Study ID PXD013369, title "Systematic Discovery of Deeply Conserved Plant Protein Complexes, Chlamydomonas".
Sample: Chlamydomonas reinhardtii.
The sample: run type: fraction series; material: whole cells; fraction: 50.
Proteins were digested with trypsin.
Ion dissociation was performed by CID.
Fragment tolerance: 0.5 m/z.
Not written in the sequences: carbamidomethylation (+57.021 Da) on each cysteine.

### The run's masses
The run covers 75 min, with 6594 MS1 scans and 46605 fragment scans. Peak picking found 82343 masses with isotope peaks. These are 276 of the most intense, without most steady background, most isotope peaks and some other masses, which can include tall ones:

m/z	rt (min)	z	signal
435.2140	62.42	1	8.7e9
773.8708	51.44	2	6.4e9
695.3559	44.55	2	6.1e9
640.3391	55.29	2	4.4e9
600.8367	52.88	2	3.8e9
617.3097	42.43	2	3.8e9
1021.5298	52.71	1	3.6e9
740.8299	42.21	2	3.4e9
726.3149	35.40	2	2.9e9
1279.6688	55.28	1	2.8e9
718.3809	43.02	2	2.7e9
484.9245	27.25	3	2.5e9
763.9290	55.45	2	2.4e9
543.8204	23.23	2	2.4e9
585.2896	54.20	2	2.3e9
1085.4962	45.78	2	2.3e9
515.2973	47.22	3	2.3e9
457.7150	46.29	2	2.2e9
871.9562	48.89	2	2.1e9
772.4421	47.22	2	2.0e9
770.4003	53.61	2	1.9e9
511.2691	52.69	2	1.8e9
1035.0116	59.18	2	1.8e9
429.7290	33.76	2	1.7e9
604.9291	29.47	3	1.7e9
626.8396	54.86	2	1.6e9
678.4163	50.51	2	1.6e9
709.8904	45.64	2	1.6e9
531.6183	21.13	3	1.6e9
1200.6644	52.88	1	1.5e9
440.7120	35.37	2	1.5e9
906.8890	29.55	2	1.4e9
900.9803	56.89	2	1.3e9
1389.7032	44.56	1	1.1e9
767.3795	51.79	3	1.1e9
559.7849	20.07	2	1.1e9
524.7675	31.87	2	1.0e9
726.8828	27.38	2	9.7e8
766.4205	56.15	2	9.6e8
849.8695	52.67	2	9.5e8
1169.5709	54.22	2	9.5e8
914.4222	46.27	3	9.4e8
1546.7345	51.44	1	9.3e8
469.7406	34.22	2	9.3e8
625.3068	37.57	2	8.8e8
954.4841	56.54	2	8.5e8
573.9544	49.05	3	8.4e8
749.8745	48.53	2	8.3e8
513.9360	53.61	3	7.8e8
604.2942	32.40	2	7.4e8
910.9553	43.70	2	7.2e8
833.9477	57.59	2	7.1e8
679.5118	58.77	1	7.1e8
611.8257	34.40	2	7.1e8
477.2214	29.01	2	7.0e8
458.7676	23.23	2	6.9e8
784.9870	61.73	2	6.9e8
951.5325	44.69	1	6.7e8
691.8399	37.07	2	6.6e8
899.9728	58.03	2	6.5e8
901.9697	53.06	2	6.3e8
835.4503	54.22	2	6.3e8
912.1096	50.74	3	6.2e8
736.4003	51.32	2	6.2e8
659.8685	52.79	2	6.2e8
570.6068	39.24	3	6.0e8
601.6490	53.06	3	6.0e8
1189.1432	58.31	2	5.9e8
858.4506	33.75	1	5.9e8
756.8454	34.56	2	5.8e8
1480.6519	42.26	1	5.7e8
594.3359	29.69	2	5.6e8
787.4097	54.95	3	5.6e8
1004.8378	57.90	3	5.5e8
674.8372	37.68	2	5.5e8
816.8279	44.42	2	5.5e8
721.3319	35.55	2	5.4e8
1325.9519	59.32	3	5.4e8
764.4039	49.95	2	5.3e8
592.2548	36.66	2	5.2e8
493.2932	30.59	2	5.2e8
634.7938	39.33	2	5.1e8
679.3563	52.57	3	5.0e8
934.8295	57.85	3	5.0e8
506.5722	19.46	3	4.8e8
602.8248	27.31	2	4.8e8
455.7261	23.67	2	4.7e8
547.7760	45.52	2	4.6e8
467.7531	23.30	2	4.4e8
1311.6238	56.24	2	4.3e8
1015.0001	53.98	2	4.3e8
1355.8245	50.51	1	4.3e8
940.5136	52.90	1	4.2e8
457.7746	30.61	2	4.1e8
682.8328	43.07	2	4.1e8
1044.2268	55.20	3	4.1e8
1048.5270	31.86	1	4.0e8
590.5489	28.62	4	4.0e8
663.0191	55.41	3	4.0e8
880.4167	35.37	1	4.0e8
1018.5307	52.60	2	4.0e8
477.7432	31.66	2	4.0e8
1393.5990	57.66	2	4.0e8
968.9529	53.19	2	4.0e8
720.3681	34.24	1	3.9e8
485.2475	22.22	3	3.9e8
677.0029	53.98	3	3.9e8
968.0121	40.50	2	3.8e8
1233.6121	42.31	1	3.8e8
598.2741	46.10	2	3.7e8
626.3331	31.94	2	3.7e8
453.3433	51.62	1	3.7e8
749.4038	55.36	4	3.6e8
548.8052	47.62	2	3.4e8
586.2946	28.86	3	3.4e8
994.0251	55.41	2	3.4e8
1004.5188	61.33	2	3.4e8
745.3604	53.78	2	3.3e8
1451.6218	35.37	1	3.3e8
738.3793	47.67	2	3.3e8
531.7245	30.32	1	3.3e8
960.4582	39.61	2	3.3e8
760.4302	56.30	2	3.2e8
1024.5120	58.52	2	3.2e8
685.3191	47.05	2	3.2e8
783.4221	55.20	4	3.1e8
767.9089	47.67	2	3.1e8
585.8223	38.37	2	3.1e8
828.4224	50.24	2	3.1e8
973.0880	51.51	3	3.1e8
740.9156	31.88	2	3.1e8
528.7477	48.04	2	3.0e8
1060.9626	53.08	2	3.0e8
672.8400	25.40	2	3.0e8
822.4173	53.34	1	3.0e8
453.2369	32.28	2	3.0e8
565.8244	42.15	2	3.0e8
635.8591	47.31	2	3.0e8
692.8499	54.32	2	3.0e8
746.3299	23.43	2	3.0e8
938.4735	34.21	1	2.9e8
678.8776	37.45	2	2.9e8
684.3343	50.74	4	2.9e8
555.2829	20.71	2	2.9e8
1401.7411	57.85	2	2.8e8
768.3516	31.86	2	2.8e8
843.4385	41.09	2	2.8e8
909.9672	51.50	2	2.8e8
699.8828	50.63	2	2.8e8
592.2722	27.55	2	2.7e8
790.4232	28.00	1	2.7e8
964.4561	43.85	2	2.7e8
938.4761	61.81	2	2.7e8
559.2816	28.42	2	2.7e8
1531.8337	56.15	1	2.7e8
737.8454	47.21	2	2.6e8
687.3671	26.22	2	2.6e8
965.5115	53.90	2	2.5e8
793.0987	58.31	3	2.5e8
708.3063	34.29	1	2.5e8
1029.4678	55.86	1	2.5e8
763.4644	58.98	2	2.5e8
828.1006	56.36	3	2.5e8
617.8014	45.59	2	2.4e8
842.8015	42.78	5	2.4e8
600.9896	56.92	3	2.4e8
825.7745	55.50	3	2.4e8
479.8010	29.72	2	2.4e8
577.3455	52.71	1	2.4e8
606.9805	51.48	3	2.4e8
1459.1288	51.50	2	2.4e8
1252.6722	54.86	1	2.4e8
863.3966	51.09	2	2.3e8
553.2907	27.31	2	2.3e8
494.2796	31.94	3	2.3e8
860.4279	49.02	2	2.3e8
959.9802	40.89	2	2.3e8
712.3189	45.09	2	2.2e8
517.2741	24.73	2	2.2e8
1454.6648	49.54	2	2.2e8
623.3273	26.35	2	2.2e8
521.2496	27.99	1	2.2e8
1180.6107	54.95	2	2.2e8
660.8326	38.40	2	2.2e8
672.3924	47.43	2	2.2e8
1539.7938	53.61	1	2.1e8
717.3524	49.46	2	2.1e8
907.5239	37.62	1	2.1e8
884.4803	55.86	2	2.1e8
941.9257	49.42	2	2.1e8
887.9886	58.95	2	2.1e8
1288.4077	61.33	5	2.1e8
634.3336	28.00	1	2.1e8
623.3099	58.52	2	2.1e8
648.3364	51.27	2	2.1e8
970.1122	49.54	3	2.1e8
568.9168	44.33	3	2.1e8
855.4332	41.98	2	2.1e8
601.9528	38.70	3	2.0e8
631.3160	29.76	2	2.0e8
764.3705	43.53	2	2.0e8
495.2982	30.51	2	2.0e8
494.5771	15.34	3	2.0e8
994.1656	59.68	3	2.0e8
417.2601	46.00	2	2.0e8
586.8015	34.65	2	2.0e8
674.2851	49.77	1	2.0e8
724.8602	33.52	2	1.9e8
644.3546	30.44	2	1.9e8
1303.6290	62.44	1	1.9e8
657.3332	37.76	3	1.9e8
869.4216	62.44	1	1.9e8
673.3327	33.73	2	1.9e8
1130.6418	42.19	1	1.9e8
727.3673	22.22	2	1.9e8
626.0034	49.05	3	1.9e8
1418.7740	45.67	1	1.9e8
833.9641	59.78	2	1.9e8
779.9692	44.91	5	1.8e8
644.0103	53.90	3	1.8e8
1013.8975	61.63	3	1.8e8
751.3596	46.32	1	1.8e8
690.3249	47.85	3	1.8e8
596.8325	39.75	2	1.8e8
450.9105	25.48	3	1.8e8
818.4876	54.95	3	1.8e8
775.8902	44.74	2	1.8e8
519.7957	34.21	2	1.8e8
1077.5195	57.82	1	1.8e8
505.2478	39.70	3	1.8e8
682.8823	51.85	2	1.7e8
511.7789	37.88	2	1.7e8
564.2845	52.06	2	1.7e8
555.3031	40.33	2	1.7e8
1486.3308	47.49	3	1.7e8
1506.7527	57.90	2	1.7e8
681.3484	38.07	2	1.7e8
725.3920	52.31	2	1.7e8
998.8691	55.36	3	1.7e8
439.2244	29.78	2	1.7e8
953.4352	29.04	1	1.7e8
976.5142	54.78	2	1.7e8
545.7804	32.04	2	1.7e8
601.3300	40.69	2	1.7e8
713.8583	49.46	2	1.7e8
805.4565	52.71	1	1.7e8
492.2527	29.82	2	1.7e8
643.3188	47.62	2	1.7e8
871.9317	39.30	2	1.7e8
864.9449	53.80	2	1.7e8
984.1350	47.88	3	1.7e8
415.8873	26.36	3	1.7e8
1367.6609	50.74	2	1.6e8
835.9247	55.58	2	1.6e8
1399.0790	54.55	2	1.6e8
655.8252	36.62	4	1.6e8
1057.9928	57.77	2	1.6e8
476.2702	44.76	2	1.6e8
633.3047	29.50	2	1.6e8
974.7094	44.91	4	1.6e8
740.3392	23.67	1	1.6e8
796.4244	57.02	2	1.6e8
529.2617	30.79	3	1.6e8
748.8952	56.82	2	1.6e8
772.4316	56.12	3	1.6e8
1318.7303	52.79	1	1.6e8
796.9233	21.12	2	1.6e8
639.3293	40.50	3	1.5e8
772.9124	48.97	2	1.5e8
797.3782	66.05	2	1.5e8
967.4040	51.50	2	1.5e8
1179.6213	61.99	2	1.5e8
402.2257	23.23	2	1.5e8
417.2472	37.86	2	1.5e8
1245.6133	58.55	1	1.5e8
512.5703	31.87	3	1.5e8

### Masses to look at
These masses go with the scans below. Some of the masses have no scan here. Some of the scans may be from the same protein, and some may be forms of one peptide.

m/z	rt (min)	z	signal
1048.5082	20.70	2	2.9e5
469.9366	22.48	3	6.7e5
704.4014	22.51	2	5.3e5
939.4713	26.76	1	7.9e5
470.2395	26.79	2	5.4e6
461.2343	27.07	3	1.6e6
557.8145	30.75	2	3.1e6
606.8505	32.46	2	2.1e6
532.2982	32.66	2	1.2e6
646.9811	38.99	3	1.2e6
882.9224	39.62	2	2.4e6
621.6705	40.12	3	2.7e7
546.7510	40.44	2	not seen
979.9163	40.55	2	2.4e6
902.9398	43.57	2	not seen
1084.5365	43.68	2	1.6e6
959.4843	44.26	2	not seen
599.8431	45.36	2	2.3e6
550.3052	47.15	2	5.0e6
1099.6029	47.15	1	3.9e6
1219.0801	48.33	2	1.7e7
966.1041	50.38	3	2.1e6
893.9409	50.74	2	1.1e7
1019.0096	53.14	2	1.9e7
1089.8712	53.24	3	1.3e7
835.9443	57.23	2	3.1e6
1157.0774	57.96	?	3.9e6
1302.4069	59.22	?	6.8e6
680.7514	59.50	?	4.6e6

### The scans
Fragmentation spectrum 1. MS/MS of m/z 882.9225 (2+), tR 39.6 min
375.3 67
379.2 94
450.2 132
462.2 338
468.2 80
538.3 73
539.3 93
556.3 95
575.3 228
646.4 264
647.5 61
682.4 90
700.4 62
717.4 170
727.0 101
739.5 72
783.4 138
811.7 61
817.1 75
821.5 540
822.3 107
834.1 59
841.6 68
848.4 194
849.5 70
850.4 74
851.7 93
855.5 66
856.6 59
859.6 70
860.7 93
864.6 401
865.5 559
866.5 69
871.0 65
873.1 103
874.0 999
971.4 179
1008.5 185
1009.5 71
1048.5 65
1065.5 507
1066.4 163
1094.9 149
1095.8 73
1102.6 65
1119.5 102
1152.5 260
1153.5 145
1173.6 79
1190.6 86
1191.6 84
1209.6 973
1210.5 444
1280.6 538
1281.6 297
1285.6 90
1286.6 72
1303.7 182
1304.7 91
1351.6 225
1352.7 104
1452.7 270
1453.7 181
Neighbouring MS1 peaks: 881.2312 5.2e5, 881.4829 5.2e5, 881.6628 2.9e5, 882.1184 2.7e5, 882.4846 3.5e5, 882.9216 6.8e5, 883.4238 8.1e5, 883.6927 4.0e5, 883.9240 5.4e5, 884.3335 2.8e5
Marked peaks: 874.0 is prec-H2O++; 1209.6 is y12; 1280.6 is y13; 1065.5 is y10; 1210.5 is y12 iso1; 462.2 is y4; 1281.6 is y13 iso1; 1452.7 is y15; 646.4 is y6; 1152.5 is y11; 575.3 is y5; 1351.6 is y14; 848.4 is y8; 1008.5 is y9; 1303.7 is b14; 1453.7 is y15 iso1; 717.4 is y7; 1066.4 is y10 iso1; 1153.5 is y11 iso1; 783.4 is y16++; 1352.7 is y14 iso1; 1119.5 is b12; 727.0 is y15++; 556.3 is b6; 539.3 is b6-NH3; 1304.7 is b14 iso1; 1285.6 is b14-H2O; 682.4 is b8-H2O; 1190.6 is b13; 468.2 is b5-NH3; 1173.6 is b13-NH3; 538.3 is b6-H2O; 739.5 is b9-H2O; 1009.5 is y9 iso1; 849.5 is y8 iso1; 375.3 is y3; 1102.6 is b12-NH3; 647.5 is y6 iso1
Assignment: QAITAAGSGCMAALSAER
Posterior probability: 99%
From: Thioredoxin reductase (CHLRE_01g054150v5, A0A2K3E888)

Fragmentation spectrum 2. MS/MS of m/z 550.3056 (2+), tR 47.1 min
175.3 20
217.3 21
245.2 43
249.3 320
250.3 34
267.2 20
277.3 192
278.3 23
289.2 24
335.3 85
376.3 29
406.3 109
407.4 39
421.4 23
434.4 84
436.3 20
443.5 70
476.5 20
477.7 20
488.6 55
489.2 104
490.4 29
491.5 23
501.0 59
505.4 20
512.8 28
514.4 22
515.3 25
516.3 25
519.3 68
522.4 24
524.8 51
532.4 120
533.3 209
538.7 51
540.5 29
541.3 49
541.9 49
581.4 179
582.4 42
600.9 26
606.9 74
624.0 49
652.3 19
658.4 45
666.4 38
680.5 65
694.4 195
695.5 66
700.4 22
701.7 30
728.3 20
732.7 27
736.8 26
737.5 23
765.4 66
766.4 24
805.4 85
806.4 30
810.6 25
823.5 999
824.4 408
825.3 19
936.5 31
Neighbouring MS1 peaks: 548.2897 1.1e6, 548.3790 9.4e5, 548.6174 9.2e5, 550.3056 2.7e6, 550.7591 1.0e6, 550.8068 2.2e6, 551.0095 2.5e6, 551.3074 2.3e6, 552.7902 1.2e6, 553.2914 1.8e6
Marked peaks: 823.5 is y7; 824.4 is y7 iso1; 249.3 is a2; 694.4 is y6; 277.3 is b2; 581.4 is y5; 406.3 is b3; 335.3 is y3; 805.4 is y7-H2O; 434.4 is y4; 519.3 is b4; 695.5 is y6 iso1; 765.4 is b6; 582.4 is y5 iso1; 407.4 is b3 iso1; 666.4 is b5; 766.4 is b6 iso1; 737.5 is a6
Assignment: YIELFVSTK
Posterior probability: 99%
From: RRM domain-containing protein (CHLRE_14g628100v5, A0A2K3CYH8)

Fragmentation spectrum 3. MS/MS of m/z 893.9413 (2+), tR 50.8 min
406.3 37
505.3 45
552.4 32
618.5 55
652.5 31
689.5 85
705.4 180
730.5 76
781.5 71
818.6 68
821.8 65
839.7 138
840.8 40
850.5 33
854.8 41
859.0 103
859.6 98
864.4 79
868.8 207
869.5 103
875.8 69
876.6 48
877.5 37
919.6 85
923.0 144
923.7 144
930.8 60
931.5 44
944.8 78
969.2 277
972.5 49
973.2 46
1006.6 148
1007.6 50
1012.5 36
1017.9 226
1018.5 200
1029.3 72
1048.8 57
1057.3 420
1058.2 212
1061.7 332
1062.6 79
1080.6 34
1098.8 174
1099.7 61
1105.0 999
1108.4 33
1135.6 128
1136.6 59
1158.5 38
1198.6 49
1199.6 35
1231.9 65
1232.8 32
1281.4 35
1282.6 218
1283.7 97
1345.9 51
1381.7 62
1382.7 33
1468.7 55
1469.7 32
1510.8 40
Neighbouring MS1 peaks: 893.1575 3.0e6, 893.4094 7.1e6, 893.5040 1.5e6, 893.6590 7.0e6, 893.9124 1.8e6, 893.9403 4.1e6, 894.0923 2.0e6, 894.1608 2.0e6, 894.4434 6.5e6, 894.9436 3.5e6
Marked peaks: 1282.6 is y12; 868.8 is b7; 1098.8 is b9; 1006.6 is y10; 1135.6 is y11; 1283.7 is y12 iso1; 689.5 is y7; 919.6 is y9; 781.5 is b6; 818.6 is y8; 1381.7 is y13; 1099.7 is b9 iso1; 1136.6 is y11 iso1; 618.5 is y6; 1468.7 is b13; 1007.6 is y10 iso1; 505.3 is b4; 1510.8 is y14; 406.3 is b3; 1080.6 is b9-H2O; 1382.7 is y13 iso1; 850.5 is b7-H2O; 1469.7 is b13 iso1; 652.5 is b5
Assignment: YIEVFESTEADLATAK
Posterior probability: 99%
From: RRM domain-containing protein (CHLRE_14g628100v5, A0A2K3CYH8)

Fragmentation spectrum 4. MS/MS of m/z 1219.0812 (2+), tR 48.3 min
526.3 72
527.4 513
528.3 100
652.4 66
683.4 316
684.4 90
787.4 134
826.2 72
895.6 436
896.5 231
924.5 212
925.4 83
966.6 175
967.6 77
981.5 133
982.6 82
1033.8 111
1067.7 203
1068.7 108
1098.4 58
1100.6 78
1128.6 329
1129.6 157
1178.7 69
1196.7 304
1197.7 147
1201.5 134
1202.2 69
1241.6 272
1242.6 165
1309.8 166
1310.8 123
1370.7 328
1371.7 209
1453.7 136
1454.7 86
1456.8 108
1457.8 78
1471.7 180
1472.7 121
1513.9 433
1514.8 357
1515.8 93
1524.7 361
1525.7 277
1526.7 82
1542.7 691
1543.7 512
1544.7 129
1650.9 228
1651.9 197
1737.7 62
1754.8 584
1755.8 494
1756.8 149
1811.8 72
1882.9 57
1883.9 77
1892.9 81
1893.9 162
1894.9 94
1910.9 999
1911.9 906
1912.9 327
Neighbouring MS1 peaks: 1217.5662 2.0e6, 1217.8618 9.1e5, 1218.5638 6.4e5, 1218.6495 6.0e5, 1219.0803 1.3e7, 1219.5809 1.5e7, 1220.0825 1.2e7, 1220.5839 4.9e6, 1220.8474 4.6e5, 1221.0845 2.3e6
Marked peaks: 1910.9 is b18; 1911.9 is b18 iso1; 1542.7 is b14; 1754.8 is b16; 527.4 is y5; 1543.7 is b14 iso1; 1755.8 is b16 iso1; 895.6 is y9; 1513.9 is y15; 1524.7 is b14-H2O; 1514.8 is y15 iso1; 1128.6 is b10; 1370.7 is b12; 683.4 is y7; 1196.7 is y12; 1241.6 is b11; 1650.9 is y16; 924.5 is b8; 1371.7 is b12 iso1; 1067.7 is y11; 1651.9 is y16 iso1; 1471.7 is b13; 966.6 is y10; 1309.8 is y13; 1242.6 is b11 iso1; 1893.9 is b18-NH3 or y18; 1129.6 is b10 iso1; 1197.7 is y12 iso1; 1453.7 is b13-H2O; 787.4 is b7; 981.5 is b9; 1310.8 is y13 iso1; 1472.7 is b13 iso1; 1033.8 is y20++; 1456.8 is y14; 1068.7 is y11 iso1; 528.3 is y5 iso1; 684.4 is y7 iso1; 1454.7 is b13-H2O iso1; 925.4 is b8 iso1; 982.6 is b9 iso1; 1892.9 is b18-H2O; 1100.6 is a10; 1457.8 is y14 iso1; 967.6 is y10 iso1; 826.2 is y16++; 526.3 is b5-H2O; 1811.8 is b17; 1178.7 is y12-H2O; 1737.7 is b16-NH3; 1098.4 is y21++; 1882.9 is a18
Assignment: [Acetyl]-AEETANEHGFIETAPDGVPSVPK
Posterior probability: 99%
From: RRM domain-containing protein (CHLRE_14g628100v5, A0A2K3CYH8)

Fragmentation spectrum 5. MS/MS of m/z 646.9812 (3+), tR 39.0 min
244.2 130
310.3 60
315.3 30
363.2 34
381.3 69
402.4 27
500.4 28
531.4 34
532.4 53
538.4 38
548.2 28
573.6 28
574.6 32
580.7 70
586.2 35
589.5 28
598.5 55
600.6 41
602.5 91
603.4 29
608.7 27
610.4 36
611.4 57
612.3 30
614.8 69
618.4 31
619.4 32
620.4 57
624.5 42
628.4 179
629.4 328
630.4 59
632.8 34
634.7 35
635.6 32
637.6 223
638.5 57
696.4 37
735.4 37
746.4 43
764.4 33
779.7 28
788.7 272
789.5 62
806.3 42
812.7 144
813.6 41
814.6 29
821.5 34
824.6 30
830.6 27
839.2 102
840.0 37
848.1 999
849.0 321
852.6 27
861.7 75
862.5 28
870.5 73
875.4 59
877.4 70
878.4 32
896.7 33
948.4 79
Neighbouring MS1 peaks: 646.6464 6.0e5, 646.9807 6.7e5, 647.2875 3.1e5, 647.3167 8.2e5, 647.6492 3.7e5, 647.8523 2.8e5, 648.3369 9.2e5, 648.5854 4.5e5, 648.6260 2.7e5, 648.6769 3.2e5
Marked peaks: none made
Assignment: no reliable match

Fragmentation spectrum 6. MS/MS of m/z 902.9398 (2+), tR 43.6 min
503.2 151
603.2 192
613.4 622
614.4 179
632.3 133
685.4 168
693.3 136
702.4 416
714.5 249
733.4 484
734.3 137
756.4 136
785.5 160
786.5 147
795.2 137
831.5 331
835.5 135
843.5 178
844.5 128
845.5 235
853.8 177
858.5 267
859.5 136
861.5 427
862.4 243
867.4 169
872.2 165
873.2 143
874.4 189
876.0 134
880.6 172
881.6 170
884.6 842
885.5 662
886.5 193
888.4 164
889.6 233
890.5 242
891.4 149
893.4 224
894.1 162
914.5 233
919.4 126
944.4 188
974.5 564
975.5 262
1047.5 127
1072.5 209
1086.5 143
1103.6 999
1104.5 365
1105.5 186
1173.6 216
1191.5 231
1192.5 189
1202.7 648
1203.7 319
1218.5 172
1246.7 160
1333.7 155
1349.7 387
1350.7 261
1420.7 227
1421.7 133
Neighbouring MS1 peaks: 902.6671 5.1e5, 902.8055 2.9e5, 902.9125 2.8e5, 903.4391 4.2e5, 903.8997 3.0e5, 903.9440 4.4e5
Marked peaks: 1103.6 is y9; 1202.7 is y10; 974.5 is y8; 733.4 is y6; 861.5 is y7; 702.4 is b7; 1349.7 is y11; 1104.5 is y9 iso1; 831.5 is b8; 1203.7 is y10 iso1; 975.5 is y8 iso1; 1350.7 is y11 iso1; 862.4 is y7 iso1; 1420.7 is y12; 1173.6 is b11; 1072.5 is b10; 603.2 is b6; 944.4 is b9; 843.5 is y7-H2O; 894.1 is prec-H2O++; 503.2 is y4; 734.3 is y6 iso1; 632.3 is y5; 1421.7 is y12 iso1
Assignment: PTGEAFVELQTEEAQR
Posterior probability: 99%
From: RRM domain-containing protein (CHLRE_14g628100v5, A0A2K3CYH8)

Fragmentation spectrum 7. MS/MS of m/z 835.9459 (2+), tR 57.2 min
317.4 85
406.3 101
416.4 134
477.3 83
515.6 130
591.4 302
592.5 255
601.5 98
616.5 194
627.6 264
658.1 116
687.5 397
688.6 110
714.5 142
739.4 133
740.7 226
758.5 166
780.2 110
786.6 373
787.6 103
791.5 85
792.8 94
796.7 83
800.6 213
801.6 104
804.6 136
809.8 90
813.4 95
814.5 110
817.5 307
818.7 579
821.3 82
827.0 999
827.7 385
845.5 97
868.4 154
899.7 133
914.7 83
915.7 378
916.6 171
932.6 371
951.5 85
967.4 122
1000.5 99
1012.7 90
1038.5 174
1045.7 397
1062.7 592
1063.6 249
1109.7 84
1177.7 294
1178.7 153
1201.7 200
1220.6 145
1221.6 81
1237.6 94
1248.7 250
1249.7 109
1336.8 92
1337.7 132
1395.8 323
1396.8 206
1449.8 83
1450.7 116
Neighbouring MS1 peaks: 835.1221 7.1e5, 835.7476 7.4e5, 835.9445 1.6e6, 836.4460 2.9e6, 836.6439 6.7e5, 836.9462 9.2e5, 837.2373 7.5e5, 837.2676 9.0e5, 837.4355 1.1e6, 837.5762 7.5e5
Marked peaks: 827.0 is prec-H2O++; 1062.7 is y10; 1045.7 is y10-NH3; 687.5 is y7; 915.7 is y9; 786.6 is y8; 1395.8 is y13; 591.4 is b5-H2O; 1177.7 is y11; 1248.7 is y12; 1063.6 is y10 iso1; 1396.8 is y13 iso1; 616.5 is y6; 1038.5 is b9-NH3; 916.6 is y9 iso1; 868.4 is b7-NH3; 1178.7 is y11 iso1; 416.4 is y4; 739.4 is b6-NH3; 1337.7 is b12-NH3; 967.4 is b8-NH3; 1450.7 is b13-NH3; 688.6 is y7 iso1; 1249.7 is y12 iso1; 787.6 is y8 iso1; 406.3 is b3-NH3; 1237.6 is b11-H2O; 1336.8 is b12-H2O; 317.4 is y3; 1449.8 is b13-H2O; 477.3 is b4-NH3
Assignment: QFFADFEVATVVIGK
Posterior probability: 99%
From: RRM domain-containing protein (CHLRE_14g628100v5, A0A2K3CYH8)

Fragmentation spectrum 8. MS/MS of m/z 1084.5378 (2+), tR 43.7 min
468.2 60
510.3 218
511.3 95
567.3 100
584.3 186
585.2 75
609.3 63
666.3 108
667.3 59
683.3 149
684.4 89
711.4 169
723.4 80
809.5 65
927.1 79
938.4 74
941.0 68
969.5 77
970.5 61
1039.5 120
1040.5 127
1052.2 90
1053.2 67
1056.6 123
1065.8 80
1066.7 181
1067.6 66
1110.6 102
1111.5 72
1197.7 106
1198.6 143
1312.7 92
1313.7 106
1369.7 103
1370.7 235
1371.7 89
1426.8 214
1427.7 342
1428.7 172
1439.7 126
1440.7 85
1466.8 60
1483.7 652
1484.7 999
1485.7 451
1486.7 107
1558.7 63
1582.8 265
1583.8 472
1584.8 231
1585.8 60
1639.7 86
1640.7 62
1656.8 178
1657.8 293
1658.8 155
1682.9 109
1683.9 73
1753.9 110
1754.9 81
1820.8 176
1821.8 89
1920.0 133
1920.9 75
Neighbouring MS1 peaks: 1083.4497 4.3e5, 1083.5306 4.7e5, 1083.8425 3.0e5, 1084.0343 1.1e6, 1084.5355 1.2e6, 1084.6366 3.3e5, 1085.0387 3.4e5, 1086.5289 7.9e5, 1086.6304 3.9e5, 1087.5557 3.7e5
Marked peaks: 1483.7 is y15; 1582.8 is y16; 510.3 is y4; 1426.8 is y14; 584.3 is b6; 1656.8 is b18; 683.3 is b7; 1056.6 is b12; 1039.5 is y9; 666.3 is b7-NH3; 1486.7 is b16; 1197.7 is y11; 1369.7 is y13; 1110.6 is y10; 567.3 is b6-NH3; 511.3 is y4 iso1; 1312.7 is y12; 1639.7 is b18-NH3; 723.4 is b8-NH3; 969.5 is b11; 585.2 is b6 iso1; 938.4 is y8; 1111.5 is y10 iso1; 809.5 is y7; 609.3 is y5; 1640.7 is b18-NH3 iso1; 970.5 is b11 iso1; 468.2 is b5-NH3; 667.3 is b7-NH3 iso1
Assignment: NAEVAVVGGGDSATEEAVYVTK as its M+2 isotope
Posterior probability: 90%
Close rivals: N[Deamidated]AEVAVVGGGDSATEEAVYVTK as its M+1 isotope (10%)
Either deamidation, or the instrument picked a heavier isotope.
From: Thioredoxin reductase (CHLRE_01g054150v5, A0A2K3E888)

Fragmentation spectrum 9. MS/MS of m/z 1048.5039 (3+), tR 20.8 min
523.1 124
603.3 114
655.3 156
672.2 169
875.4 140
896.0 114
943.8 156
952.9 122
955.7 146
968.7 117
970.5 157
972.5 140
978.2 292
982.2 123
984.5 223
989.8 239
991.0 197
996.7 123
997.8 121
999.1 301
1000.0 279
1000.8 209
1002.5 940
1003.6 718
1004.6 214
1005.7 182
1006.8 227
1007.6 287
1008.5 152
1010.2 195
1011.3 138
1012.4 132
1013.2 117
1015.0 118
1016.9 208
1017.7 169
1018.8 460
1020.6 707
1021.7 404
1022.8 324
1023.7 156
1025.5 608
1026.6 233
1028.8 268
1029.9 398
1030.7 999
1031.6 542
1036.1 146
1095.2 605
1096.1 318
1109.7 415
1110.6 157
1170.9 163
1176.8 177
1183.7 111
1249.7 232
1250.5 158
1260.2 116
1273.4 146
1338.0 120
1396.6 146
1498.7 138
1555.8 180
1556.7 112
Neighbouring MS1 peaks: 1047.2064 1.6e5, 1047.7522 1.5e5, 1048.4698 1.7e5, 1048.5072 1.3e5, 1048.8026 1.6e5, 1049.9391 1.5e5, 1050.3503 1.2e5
Marked peaks: none made
Assignment: no confident match

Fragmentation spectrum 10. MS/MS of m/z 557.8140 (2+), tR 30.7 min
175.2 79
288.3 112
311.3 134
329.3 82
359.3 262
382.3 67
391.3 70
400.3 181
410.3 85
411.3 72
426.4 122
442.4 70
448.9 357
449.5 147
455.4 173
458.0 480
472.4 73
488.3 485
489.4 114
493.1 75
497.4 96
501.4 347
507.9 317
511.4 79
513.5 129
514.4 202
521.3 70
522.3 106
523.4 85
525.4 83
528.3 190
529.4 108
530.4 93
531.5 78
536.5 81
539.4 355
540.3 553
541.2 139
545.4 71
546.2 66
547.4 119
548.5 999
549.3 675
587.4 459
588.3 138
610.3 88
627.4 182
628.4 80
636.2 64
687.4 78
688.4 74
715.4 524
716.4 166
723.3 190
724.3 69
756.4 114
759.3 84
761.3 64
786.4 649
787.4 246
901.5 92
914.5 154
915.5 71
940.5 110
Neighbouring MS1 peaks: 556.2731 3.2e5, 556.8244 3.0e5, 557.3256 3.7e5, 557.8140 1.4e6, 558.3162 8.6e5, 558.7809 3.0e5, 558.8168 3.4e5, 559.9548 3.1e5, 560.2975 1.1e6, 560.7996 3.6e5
Marked peaks: 548.5 is prec-H2O++; 786.4 is y7; 715.4 is y6; 488.3 is y4; 458.0 is y8++; 587.4 is y5; 501.4 is y9++; 359.3 is y3; 787.4 is y7 iso1; 528.3 is b5; 627.4 is b6; 400.3 is b4; 716.4 is y6 iso1; 914.5 is y8; 588.3 is y5 iso1; 311.3 is b3-H2O; 756.4 is b7; 489.4 is y4 iso1; 288.3 is y2; 940.5 is b9; 610.3 is b6-NH3; 329.3 is b3; 628.4 is b6 iso1; 175.2 is y1; 511.4 is b5-NH3; 915.5 is y8 iso1; 382.3 is b4-H2O
Assignment: LSQAQVEALR
Posterior probability: 99%
From: RNA helicase (CHLRE_12g526850v5, A0A2K3D4J1)

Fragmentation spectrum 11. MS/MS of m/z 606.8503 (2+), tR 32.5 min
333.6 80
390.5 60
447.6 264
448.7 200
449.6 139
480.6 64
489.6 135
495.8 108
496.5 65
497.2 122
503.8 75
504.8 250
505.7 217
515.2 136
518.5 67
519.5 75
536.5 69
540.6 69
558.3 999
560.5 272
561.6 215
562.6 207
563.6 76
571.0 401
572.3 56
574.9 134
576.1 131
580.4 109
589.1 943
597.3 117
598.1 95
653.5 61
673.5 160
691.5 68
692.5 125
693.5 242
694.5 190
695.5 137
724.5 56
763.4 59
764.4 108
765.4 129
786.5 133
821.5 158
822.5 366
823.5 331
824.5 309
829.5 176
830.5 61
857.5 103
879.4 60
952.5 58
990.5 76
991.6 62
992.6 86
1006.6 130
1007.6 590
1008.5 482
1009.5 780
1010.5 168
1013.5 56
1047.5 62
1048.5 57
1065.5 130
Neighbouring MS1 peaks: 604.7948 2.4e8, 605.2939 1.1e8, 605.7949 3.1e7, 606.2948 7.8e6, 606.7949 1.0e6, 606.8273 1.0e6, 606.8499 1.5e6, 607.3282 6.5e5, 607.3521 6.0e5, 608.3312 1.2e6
Marked peaks: 560.5 is y6; 829.5 is y9; 673.5 is y7; 821.5 is b10-NH3; 515.2 is y11++; 598.1 is prec-H2O++; 540.6 is b6; 653.5 is b7; 830.5 is y9 iso1; 763.4 is b9-H2O; 724.5 is b8
Assignment: LAAQGVLAGGEVK
Posterior probability: 90%
From: rRNA-processing protein FYV7 (CHLRE_03g184750v5, A0A2K3DXY8)

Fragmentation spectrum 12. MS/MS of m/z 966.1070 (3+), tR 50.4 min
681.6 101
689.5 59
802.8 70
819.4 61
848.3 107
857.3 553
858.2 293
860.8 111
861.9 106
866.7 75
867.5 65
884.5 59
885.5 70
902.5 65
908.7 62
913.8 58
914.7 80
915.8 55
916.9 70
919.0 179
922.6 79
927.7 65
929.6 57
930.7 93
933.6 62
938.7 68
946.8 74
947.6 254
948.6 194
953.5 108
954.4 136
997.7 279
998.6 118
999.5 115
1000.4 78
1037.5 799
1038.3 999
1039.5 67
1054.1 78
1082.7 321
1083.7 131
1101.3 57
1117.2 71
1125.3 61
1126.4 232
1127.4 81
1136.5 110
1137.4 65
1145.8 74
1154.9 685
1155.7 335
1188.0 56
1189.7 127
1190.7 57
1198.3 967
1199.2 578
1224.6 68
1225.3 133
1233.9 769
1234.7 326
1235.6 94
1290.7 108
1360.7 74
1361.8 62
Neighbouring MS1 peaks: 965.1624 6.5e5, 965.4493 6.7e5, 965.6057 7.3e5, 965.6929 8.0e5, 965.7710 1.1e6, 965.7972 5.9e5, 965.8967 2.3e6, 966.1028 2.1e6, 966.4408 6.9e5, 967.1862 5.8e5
Marked peaks: 1198.3 is y21++; 1233.9 is y22++; 1154.9 is y20++; 1082.7 is y18++; 997.7 is y16++; 1126.4 is y19++; 954.4 is y15++; 860.8 is y13++ or y23+++; 902.5 is b11
Assignment: DGGSLASGSGISADIQHFYMECPRPDK as its M+1 isotope
Posterior probability: 75%
Close rivals: DGGSLASGSGISADIQ[Deamidated]HFYMECPRPDK (15%)
Either deamidation, or the instrument picked a heavier isotope.
From: RNA helicase (CHLRE_12g526850v5, A0A2K3D4J1)

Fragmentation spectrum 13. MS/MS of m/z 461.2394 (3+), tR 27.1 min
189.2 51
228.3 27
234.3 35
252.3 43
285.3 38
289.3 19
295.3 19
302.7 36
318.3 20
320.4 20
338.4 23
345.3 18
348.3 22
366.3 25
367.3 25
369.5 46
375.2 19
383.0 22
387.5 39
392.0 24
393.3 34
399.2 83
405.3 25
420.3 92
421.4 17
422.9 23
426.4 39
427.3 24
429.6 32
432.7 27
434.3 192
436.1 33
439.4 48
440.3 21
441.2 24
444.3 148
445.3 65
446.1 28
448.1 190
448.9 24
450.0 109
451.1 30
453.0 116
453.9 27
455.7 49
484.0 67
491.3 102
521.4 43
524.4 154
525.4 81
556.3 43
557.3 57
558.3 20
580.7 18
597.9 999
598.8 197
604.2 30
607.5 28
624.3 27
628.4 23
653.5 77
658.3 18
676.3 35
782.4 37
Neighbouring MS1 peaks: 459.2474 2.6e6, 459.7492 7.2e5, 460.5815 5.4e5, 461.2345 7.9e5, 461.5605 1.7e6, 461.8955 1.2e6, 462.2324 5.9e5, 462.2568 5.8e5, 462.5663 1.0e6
Marked peaks: none made
Assignment: not identified

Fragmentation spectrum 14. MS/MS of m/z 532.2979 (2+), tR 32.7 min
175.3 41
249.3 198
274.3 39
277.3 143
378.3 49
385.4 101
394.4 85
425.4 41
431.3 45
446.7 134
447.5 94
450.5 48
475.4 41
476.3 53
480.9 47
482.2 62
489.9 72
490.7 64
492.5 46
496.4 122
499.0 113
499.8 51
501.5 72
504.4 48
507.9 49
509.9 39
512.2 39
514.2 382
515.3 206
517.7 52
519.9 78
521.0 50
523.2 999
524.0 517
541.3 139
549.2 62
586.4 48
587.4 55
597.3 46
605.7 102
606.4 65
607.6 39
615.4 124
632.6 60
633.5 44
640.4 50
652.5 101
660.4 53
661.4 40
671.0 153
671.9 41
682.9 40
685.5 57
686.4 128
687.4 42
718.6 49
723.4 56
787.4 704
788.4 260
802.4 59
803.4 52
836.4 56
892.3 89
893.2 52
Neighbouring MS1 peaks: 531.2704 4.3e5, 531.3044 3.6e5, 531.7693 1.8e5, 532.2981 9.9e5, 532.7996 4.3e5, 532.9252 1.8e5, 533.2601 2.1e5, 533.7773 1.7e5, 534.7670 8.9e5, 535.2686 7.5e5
Marked peaks: 523.2 is prec-H2O++; 787.4 is y7; 788.4 is y7 iso1; 249.3 is a2; 277.3 is b2; 686.4 is y6; 615.4 is y5; 385.4 is y7-H2O++; 394.4 is y7++; 660.4 is b6-NH3; 378.3 is b3; 431.3 is b4-H2O; 687.4 is y6 iso1; 175.3 is y1; 274.3 is y2
Assignment: YLTANNLVR
Posterior probability: 99%
From: Thioredoxin reductase (CHLRE_01g054150v5, A0A2K3E888)

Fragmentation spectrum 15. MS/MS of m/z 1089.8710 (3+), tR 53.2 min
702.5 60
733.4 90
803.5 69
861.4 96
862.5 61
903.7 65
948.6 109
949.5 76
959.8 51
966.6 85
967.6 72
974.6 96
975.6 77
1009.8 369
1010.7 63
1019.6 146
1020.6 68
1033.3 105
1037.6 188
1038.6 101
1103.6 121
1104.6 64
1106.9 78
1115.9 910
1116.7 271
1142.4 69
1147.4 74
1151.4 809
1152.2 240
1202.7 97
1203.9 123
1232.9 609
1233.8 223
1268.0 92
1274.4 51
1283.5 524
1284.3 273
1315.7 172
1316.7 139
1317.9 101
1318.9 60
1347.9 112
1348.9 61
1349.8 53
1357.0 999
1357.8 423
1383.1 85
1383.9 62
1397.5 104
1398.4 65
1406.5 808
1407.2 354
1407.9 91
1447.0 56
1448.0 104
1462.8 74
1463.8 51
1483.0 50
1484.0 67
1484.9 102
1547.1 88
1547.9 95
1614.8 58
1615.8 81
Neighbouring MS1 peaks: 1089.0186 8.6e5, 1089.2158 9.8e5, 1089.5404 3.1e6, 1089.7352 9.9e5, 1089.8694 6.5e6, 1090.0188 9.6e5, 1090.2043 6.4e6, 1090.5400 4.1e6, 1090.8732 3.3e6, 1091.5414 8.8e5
Marked peaks: 1357.0 is y24++; 1115.9 is y20++; 1151.4 is y21++; 1406.5 is y25++; 1232.9 is y22++; 1283.5 is y23++; 1009.8 is y18++; 1037.6 is b10; 1019.6 is b10-H2O; 1203.9 is b23++; 1103.6 is y9; 948.6 is b9-H2O; 1033.3 is b20++; 1038.6 is b10 iso1; 1202.7 is y10; 861.4 is y7; 974.6 is y8; 1268.0 is b24++; 733.4 is y6; 1547.1 is b29++; 966.6 is b9; 1383.1 is b26++; 949.5 is b9-H2O iso1; 1462.8 is b14; 1147.4 is b22++; 803.5 is b8; 1020.6 is b10-H2O iso1; 1104.6 is y9 iso1; 862.5 is y7 iso1; 702.5 is b7; 959.8 is b19++; 1463.8 is b14 iso1; 1483.0 is b28++
Assignment: GIEGVVFTYAPDGRPTGEAFVELQTEEAQR as its M+1 isotope
Posterior probability: 98%
From: RRM domain-containing protein (CHLRE_14g628100v5, A0A2K3CYH8)

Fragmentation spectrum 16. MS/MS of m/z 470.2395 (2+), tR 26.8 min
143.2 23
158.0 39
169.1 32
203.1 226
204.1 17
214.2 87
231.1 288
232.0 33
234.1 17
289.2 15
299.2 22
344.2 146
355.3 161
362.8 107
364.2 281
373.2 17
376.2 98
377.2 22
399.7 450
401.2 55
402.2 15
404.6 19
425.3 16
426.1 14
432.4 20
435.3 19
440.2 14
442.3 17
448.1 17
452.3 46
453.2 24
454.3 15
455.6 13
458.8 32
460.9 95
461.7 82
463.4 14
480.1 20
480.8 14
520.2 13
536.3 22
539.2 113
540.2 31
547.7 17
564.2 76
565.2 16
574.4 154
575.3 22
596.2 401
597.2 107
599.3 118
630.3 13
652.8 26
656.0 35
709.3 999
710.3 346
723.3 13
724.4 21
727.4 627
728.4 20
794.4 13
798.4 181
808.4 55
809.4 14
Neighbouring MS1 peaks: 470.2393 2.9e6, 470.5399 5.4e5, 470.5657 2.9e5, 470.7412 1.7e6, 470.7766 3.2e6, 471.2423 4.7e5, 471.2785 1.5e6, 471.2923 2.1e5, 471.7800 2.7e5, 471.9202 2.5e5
Marked peaks: 709.3 is y6; 596.2 is y5; 710.3 is y6 iso1; 231.1 is b2; 203.1 is a2; 355.3 is y6++; 344.2 is b3; 539.2 is y4; 597.2 is y5 iso1; 376.2 is y3; 460.9 is prec-H2O++; 564.2 is b5; 401.2 is b4; 808.4 is y7; 158.0 is y1-NH3; 540.2 is y4 iso1; 377.2 is y3 iso1; 536.3 is a5; 565.2 is b5 iso1; 402.2 is b4 iso1; 809.4 is y7 iso1
Assignment: MVLGYSNR
Posterior probability: 99%
From: RRM domain-containing protein (CHLRE_14g628100v5, A0A2K3CYH8)

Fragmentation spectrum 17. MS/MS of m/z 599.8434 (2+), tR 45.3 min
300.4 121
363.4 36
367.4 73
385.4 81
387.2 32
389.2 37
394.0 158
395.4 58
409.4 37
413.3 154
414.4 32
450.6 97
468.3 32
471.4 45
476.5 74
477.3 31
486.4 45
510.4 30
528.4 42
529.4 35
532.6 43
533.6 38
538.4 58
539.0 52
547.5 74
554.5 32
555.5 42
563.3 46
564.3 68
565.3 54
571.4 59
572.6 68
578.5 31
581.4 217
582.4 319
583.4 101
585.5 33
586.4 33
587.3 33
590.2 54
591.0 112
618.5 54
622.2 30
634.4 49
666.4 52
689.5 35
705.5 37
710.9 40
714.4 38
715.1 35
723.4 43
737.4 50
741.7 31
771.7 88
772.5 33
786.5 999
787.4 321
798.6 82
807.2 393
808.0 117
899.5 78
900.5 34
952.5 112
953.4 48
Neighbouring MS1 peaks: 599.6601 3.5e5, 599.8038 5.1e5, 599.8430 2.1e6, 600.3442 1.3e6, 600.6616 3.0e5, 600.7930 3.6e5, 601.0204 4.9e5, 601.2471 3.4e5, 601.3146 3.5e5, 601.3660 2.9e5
Marked peaks: 786.5 is y8; 787.4 is y8 iso1; 581.4 is b6; 394.0 is y8++; 413.3 is b4; 300.4 is b3; 591.0 is prec-H2O++; 450.6 is y9++; 899.5 is y9; 476.5 is y4; 547.5 is y5; 395.4 is b4-H2O; 618.5 is y6; 634.4 is b7-H2O; 563.3 is b6-H2O; 723.4 is b8; 705.5 is b8-H2O; 363.4 is y3; 689.5 is y7; 900.5 is y9 iso1; 414.4 is b4 iso1; 477.3 is y4 iso1; 510.4 is b5
Assignment: EGLLPAAALTSR
Posterior probability: 99%
From: RNA helicase (CHLRE_12g526850v5, A0A2K3D4J1)

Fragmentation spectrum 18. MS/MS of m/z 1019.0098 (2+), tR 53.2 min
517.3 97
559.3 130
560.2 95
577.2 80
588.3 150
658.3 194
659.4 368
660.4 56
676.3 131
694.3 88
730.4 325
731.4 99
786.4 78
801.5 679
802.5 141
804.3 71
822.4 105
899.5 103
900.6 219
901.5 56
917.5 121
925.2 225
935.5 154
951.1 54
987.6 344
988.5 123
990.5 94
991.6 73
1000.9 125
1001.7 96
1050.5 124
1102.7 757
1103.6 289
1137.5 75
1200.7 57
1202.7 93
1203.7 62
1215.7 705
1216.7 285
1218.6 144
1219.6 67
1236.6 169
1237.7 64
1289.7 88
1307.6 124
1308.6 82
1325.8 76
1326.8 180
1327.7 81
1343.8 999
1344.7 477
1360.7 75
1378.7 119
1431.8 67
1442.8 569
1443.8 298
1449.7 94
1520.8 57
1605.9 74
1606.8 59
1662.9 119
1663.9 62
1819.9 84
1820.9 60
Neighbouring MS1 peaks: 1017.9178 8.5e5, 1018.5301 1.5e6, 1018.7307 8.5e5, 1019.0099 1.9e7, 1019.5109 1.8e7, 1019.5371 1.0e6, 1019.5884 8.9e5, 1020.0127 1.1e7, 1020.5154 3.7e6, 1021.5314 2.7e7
Marked peaks: 1343.8 is y14; 1102.7 is y12; 1215.7 is y13; 801.5 is y9; 1442.8 is y15; 1344.7 is y14 iso1; 659.4 is y7; 987.6 is y11; 730.4 is y8; 1443.8 is y15 iso1; 1103.6 is y12 iso1; 1216.7 is y13 iso1; 925.2 is y19++; 900.6 is y10; 1326.8 is y14-NH3; 1236.6 is b12; 935.5 is b9; 588.3 is y6; 1218.6 is b12-H2O; 802.5 is y9 iso1; 676.3 is b7-H2O; 1307.6 is b13; 1050.5 is b10; 988.5 is y11 iso1; 917.5 is b9-H2O; 1378.7 is b14; 1662.9 is y17; 822.4 is b8; 731.4 is y8 iso1; 517.3 is y5; 1449.7 is b15; 694.3 is b7; 1289.7 is b13-H2O; 1819.9 is b19; 1308.6 is b13 iso1; 1327.7 is y14-NH3 iso1; 577.2 is b6-H2O; 1325.8 is y14-H2O; 1137.5 is b11; 1360.7 is b14-H2O; 1605.9 is y16; 804.3 is b8-H2O; 1431.8 is b15-H2O; 1237.7 is b12 iso1; 1663.9 is y17 iso1; 1820.9 is b19 iso1; 1606.8 is y16 iso1; 1520.8 is b16; 660.4 is y7 iso1; 901.5 is y10 iso1
Assignment: STGEGYVQLDSVAAAADAIAK
Posterior probability: 99%
From: RRM domain-containing protein (CHLRE_14g628100v5, A0A2K3CYH8)

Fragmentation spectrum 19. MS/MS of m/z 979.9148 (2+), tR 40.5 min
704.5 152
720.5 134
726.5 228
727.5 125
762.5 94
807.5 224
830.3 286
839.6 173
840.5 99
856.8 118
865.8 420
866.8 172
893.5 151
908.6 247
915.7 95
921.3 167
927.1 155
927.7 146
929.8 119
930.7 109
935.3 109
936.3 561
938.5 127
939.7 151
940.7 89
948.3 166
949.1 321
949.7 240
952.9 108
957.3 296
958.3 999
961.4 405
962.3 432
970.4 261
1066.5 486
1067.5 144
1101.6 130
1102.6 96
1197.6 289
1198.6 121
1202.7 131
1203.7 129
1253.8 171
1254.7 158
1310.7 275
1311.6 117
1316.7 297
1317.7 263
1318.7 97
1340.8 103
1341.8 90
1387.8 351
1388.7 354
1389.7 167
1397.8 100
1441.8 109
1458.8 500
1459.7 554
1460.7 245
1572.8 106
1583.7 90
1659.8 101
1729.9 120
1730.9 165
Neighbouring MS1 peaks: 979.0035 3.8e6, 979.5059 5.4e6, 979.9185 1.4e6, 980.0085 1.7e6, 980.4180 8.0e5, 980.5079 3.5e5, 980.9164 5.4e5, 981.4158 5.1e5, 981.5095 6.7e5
Marked peaks: 936.3 is y16++; 1066.5 is y10; 1197.6 is y11; 1310.7 is y12; 908.6 is y8; 807.5 is y7; 893.5 is b7; 1067.5 is y10 iso1; 720.5 is y6; 1198.6 is y11 iso1; 1311.6 is y12 iso1; 1441.8 is b13; 762.5 is b6; 1583.7 is y14
Assignment: SCQCILMSATSSDDVER
Posterior probability: 99%
From: RNA helicase (CHLRE_12g526850v5, A0A2K3D4J1)

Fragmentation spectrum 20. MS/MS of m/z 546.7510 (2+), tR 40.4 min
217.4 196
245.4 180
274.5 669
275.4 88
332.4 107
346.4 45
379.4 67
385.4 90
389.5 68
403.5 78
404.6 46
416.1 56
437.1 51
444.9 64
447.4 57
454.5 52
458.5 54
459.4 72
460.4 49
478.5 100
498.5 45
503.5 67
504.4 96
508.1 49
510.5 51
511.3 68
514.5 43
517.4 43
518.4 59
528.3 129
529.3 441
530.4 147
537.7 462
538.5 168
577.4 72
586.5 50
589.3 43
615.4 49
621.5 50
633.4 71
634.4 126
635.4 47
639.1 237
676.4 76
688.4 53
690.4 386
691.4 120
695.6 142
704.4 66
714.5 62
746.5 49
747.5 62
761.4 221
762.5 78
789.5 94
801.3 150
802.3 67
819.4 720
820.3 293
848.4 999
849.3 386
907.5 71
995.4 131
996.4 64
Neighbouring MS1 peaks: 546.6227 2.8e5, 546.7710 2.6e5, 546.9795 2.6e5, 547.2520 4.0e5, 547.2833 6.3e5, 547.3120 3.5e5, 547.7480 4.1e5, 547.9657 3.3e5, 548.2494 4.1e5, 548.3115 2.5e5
Marked peaks: 848.4 is y8; 819.4 is b8; 274.5 is y2; 537.7 is prec-H2O++; 690.4 is y6; 849.3 is y8 iso1; 820.3 is b8 iso1; 761.4 is y7; 217.4 is a2; 245.4 is b2; 801.3 is b8-H2O; 995.4 is y9; 691.4 is y6 iso1; 332.4 is b3; 504.4 is y4; 385.4 is b4-H2O; 762.5 is y7 iso1; 403.5 is b4; 633.4 is y5; 389.5 is y3; 802.3 is b8-H2O iso1; 704.4 is b7; 996.4 is y9 iso1; 615.4 is y5-H2O; 589.3 is b6
Assignment: PFSAGEDDVR
Posterior probability: 99%
From: RRM domain-containing protein (CHLRE_14g628100v5, A0A2K3CYH8)

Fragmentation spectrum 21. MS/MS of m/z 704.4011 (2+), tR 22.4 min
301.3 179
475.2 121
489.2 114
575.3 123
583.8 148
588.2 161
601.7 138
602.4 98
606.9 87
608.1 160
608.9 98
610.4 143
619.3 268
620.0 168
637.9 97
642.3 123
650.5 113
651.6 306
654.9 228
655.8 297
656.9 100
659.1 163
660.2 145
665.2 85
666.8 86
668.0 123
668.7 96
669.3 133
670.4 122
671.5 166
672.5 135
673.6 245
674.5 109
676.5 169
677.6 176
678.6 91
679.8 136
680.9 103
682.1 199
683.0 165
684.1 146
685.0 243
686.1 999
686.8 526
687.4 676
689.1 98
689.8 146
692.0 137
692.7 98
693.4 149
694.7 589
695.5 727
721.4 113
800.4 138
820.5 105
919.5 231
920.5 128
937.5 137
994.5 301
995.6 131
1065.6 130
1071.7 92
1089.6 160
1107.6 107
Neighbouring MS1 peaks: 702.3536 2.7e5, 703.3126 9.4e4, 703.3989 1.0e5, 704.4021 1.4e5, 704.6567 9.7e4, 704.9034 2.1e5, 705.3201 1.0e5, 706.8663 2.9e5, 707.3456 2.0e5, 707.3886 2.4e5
Marked peaks: 695.5 is prec-H2O++; 687.4 is y7; 994.5 is y10; 619.3 is y13++; 919.5 is b10; 301.3 is y3; 588.2 is y6; 1089.6 is b12-H2O; 583.8 is y12++; 800.4 is y8; 937.5 is y9; 995.6 is y10 iso1; 1065.6 is y11; 489.2 is y5; 721.4 is b8; 1107.6 is b12; 820.5 is b9
Assignment: AVATAGHIVVSTPGK
Posterior probability: 99%
From: RNA helicase (CHLRE_12g526850v5, A0A2K3D4J1)

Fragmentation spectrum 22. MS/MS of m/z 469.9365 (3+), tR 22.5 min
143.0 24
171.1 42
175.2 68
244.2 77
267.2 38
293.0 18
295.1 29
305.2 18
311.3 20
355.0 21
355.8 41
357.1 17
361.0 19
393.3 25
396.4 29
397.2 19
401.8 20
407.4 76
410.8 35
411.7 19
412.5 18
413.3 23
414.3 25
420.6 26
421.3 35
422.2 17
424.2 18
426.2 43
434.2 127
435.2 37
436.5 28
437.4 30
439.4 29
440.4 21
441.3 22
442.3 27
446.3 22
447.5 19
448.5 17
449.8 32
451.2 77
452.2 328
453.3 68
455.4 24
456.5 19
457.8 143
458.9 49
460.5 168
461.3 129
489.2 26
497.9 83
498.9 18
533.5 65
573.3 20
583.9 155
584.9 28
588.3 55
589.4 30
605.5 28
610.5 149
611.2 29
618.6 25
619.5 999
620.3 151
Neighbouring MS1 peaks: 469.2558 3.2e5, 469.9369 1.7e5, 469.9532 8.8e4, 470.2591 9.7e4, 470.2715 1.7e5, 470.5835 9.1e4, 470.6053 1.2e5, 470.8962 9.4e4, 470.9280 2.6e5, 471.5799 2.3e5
Same neutral mass as scan 21, at another charge and at about the same time. Recurring here: that scan's y6, y12++ and y13++.
Marked peaks: 619.5 is y13++; 460.5 is b10++ or y9-H2O++; 583.9 is y12++; 610.5 is y13-H2O++; 497.9 is y10++; 588.3 is y6; 171.1 is b2; 414.3 is b5
Assignment: AVATAGHIVVSTPGK
Posterior probability: 98%
From: RNA helicase (CHLRE_12g526850v5, A0A2K3D4J1)

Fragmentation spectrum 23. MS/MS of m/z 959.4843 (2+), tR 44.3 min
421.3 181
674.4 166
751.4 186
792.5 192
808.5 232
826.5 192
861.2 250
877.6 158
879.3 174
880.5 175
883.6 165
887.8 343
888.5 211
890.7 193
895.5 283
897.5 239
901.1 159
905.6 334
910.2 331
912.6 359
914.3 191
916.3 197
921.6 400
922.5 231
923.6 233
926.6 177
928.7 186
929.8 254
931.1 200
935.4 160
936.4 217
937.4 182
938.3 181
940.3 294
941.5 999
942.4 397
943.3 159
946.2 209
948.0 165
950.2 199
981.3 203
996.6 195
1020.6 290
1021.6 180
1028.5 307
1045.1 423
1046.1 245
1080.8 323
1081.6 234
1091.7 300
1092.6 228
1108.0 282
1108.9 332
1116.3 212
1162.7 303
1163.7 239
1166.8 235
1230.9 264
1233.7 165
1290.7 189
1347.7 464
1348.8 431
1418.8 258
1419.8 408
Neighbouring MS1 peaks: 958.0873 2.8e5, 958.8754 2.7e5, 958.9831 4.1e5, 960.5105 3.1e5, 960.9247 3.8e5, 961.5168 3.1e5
Marked peaks: 1347.7 is y14; 1348.8 is y14 iso1; 921.6 is y8; 1162.7 is y11; 1091.7 is y10; 1020.6 is y9; 1418.8 is y15; 1163.7 is y11 iso1; 897.5 is b14; 923.6 is y22++; 808.5 is b13-H2O; 922.5 is y8 iso1; 1092.6 is y10 iso1; 950.2 is prec-H2O++; 996.6 is b15; 792.5 is y7; 826.5 is b13; 1290.7 is y13; 421.3 is y3; 1021.6 is y9 iso1; 674.4 is y14++; 1233.7 is y12
Assignment: AAGGGGGAAGGAAAVENASVFVR as its M+1 isotope
Posterior probability: 99%
From: RNA helicase (CHLRE_12g526850v5, A0A2K3D4J1)

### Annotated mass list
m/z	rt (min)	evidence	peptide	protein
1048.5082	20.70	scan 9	unlabelled	-
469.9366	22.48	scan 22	AVATAGHIVVSTPGK	RNA helicase (A0A2K3D4J1)
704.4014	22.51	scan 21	AVATAGHIVVSTPGK	RNA helicase (A0A2K3D4J1)
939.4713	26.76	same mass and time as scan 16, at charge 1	MVLGYSNR	RRM domain-containing protein (A0A2K3CYH8)
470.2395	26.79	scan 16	MVLGYSNR	RRM domain-containing protein (A0A2K3CYH8)
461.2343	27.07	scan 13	unlabelled	-
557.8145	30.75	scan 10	LSQAQVEALR	RNA helicase (A0A2K3D4J1)
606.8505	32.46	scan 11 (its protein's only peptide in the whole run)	LAAQGVLAGGEVK	rRNA-processing protein FYV7 (A0A2K3DXY8) (rests on one peptide)
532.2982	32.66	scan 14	YLTANNLVR	Thioredoxin reductase (A0A2K3E888)
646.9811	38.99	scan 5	unlabelled	-
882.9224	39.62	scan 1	QAITAAGSGCMAALSAER	Thioredoxin reductase (A0A2K3E888)
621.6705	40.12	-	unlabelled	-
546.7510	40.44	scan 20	PFSAGEDDVR	RRM domain-containing protein (A0A2K3CYH8)
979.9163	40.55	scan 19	SCQCILMSATSSDDVER	RNA helicase (A0A2K3D4J1)
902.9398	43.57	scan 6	PTGEAFVELQTEEAQR	RRM domain-containing protein (A0A2K3CYH8)
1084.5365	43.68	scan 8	NAEVAVVGGGDSATEEAVYVTK as its M+2 isotope	Thioredoxin reductase (A0A2K3E888)
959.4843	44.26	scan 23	AAGGGGGAAGGAAAVENASVFVR as its M+1 isotope	RNA helicase (A0A2K3D4J1)
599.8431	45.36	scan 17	EGLLPAAALTSR	RNA helicase (A0A2K3D4J1)
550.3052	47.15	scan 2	YIELFVSTK	RRM domain-containing protein (A0A2K3CYH8)
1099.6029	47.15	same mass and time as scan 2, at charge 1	YIELFVSTK	RRM domain-containing protein (A0A2K3CYH8)
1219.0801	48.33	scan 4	[Acetyl]-AEETANEHGFIETAPDGVPSVPK	RRM domain-containing protein (A0A2K3CYH8)
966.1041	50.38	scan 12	DGGSLASGSGISADIQHFYMECPRPDK as its M+1 isotope (uncertain)	RNA helicase (A0A2K3D4J1)
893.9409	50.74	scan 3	YIEVFESTEADLATAK	RRM domain-containing protein (A0A2K3CYH8)
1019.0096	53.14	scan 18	STGEGYVQLDSVAAAADAIAK	RRM domain-containing protein (A0A2K3CYH8)
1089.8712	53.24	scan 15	GIEGVVFTYAPDGRPTGEAFVELQTEEAQR as its M+1 isotope	RRM domain-containing protein (A0A2K3CYH8)
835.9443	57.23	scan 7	QFFADFEVATVVIGK	RRM domain-containing protein (A0A2K3CYH8)
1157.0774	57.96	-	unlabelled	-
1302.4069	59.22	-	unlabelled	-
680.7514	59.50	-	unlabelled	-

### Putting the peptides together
- Scans 1, 8 and 14: 3 peptides of Thioredoxin reductase (CHLRE_01g054150v5, A0A2K3E888). These scans cover residues 207-228 and 347-373 of its 536 residues.
- Scans 2, 3, 4, 6, 7, 15, 16, 18 and 20: 9 peptides of RRM domain-containing protein (CHLRE_14g628100v5, A0A2K3CYH8). These scans cover residues 2-24, 34-58, 63-83, 93-108, 147-176, 190-198 and 210-217 of its 546 residues.
- Scans 10, 12, 17, 19, 21, 22 and 23: 6 peptides of RNA helicase (CHLRE_12g526850v5, A0A2K3D4J1). These scans cover residues 119-133, 140-151, 182-198, 239-265, 518-527 and 640-662 of its 713 residues.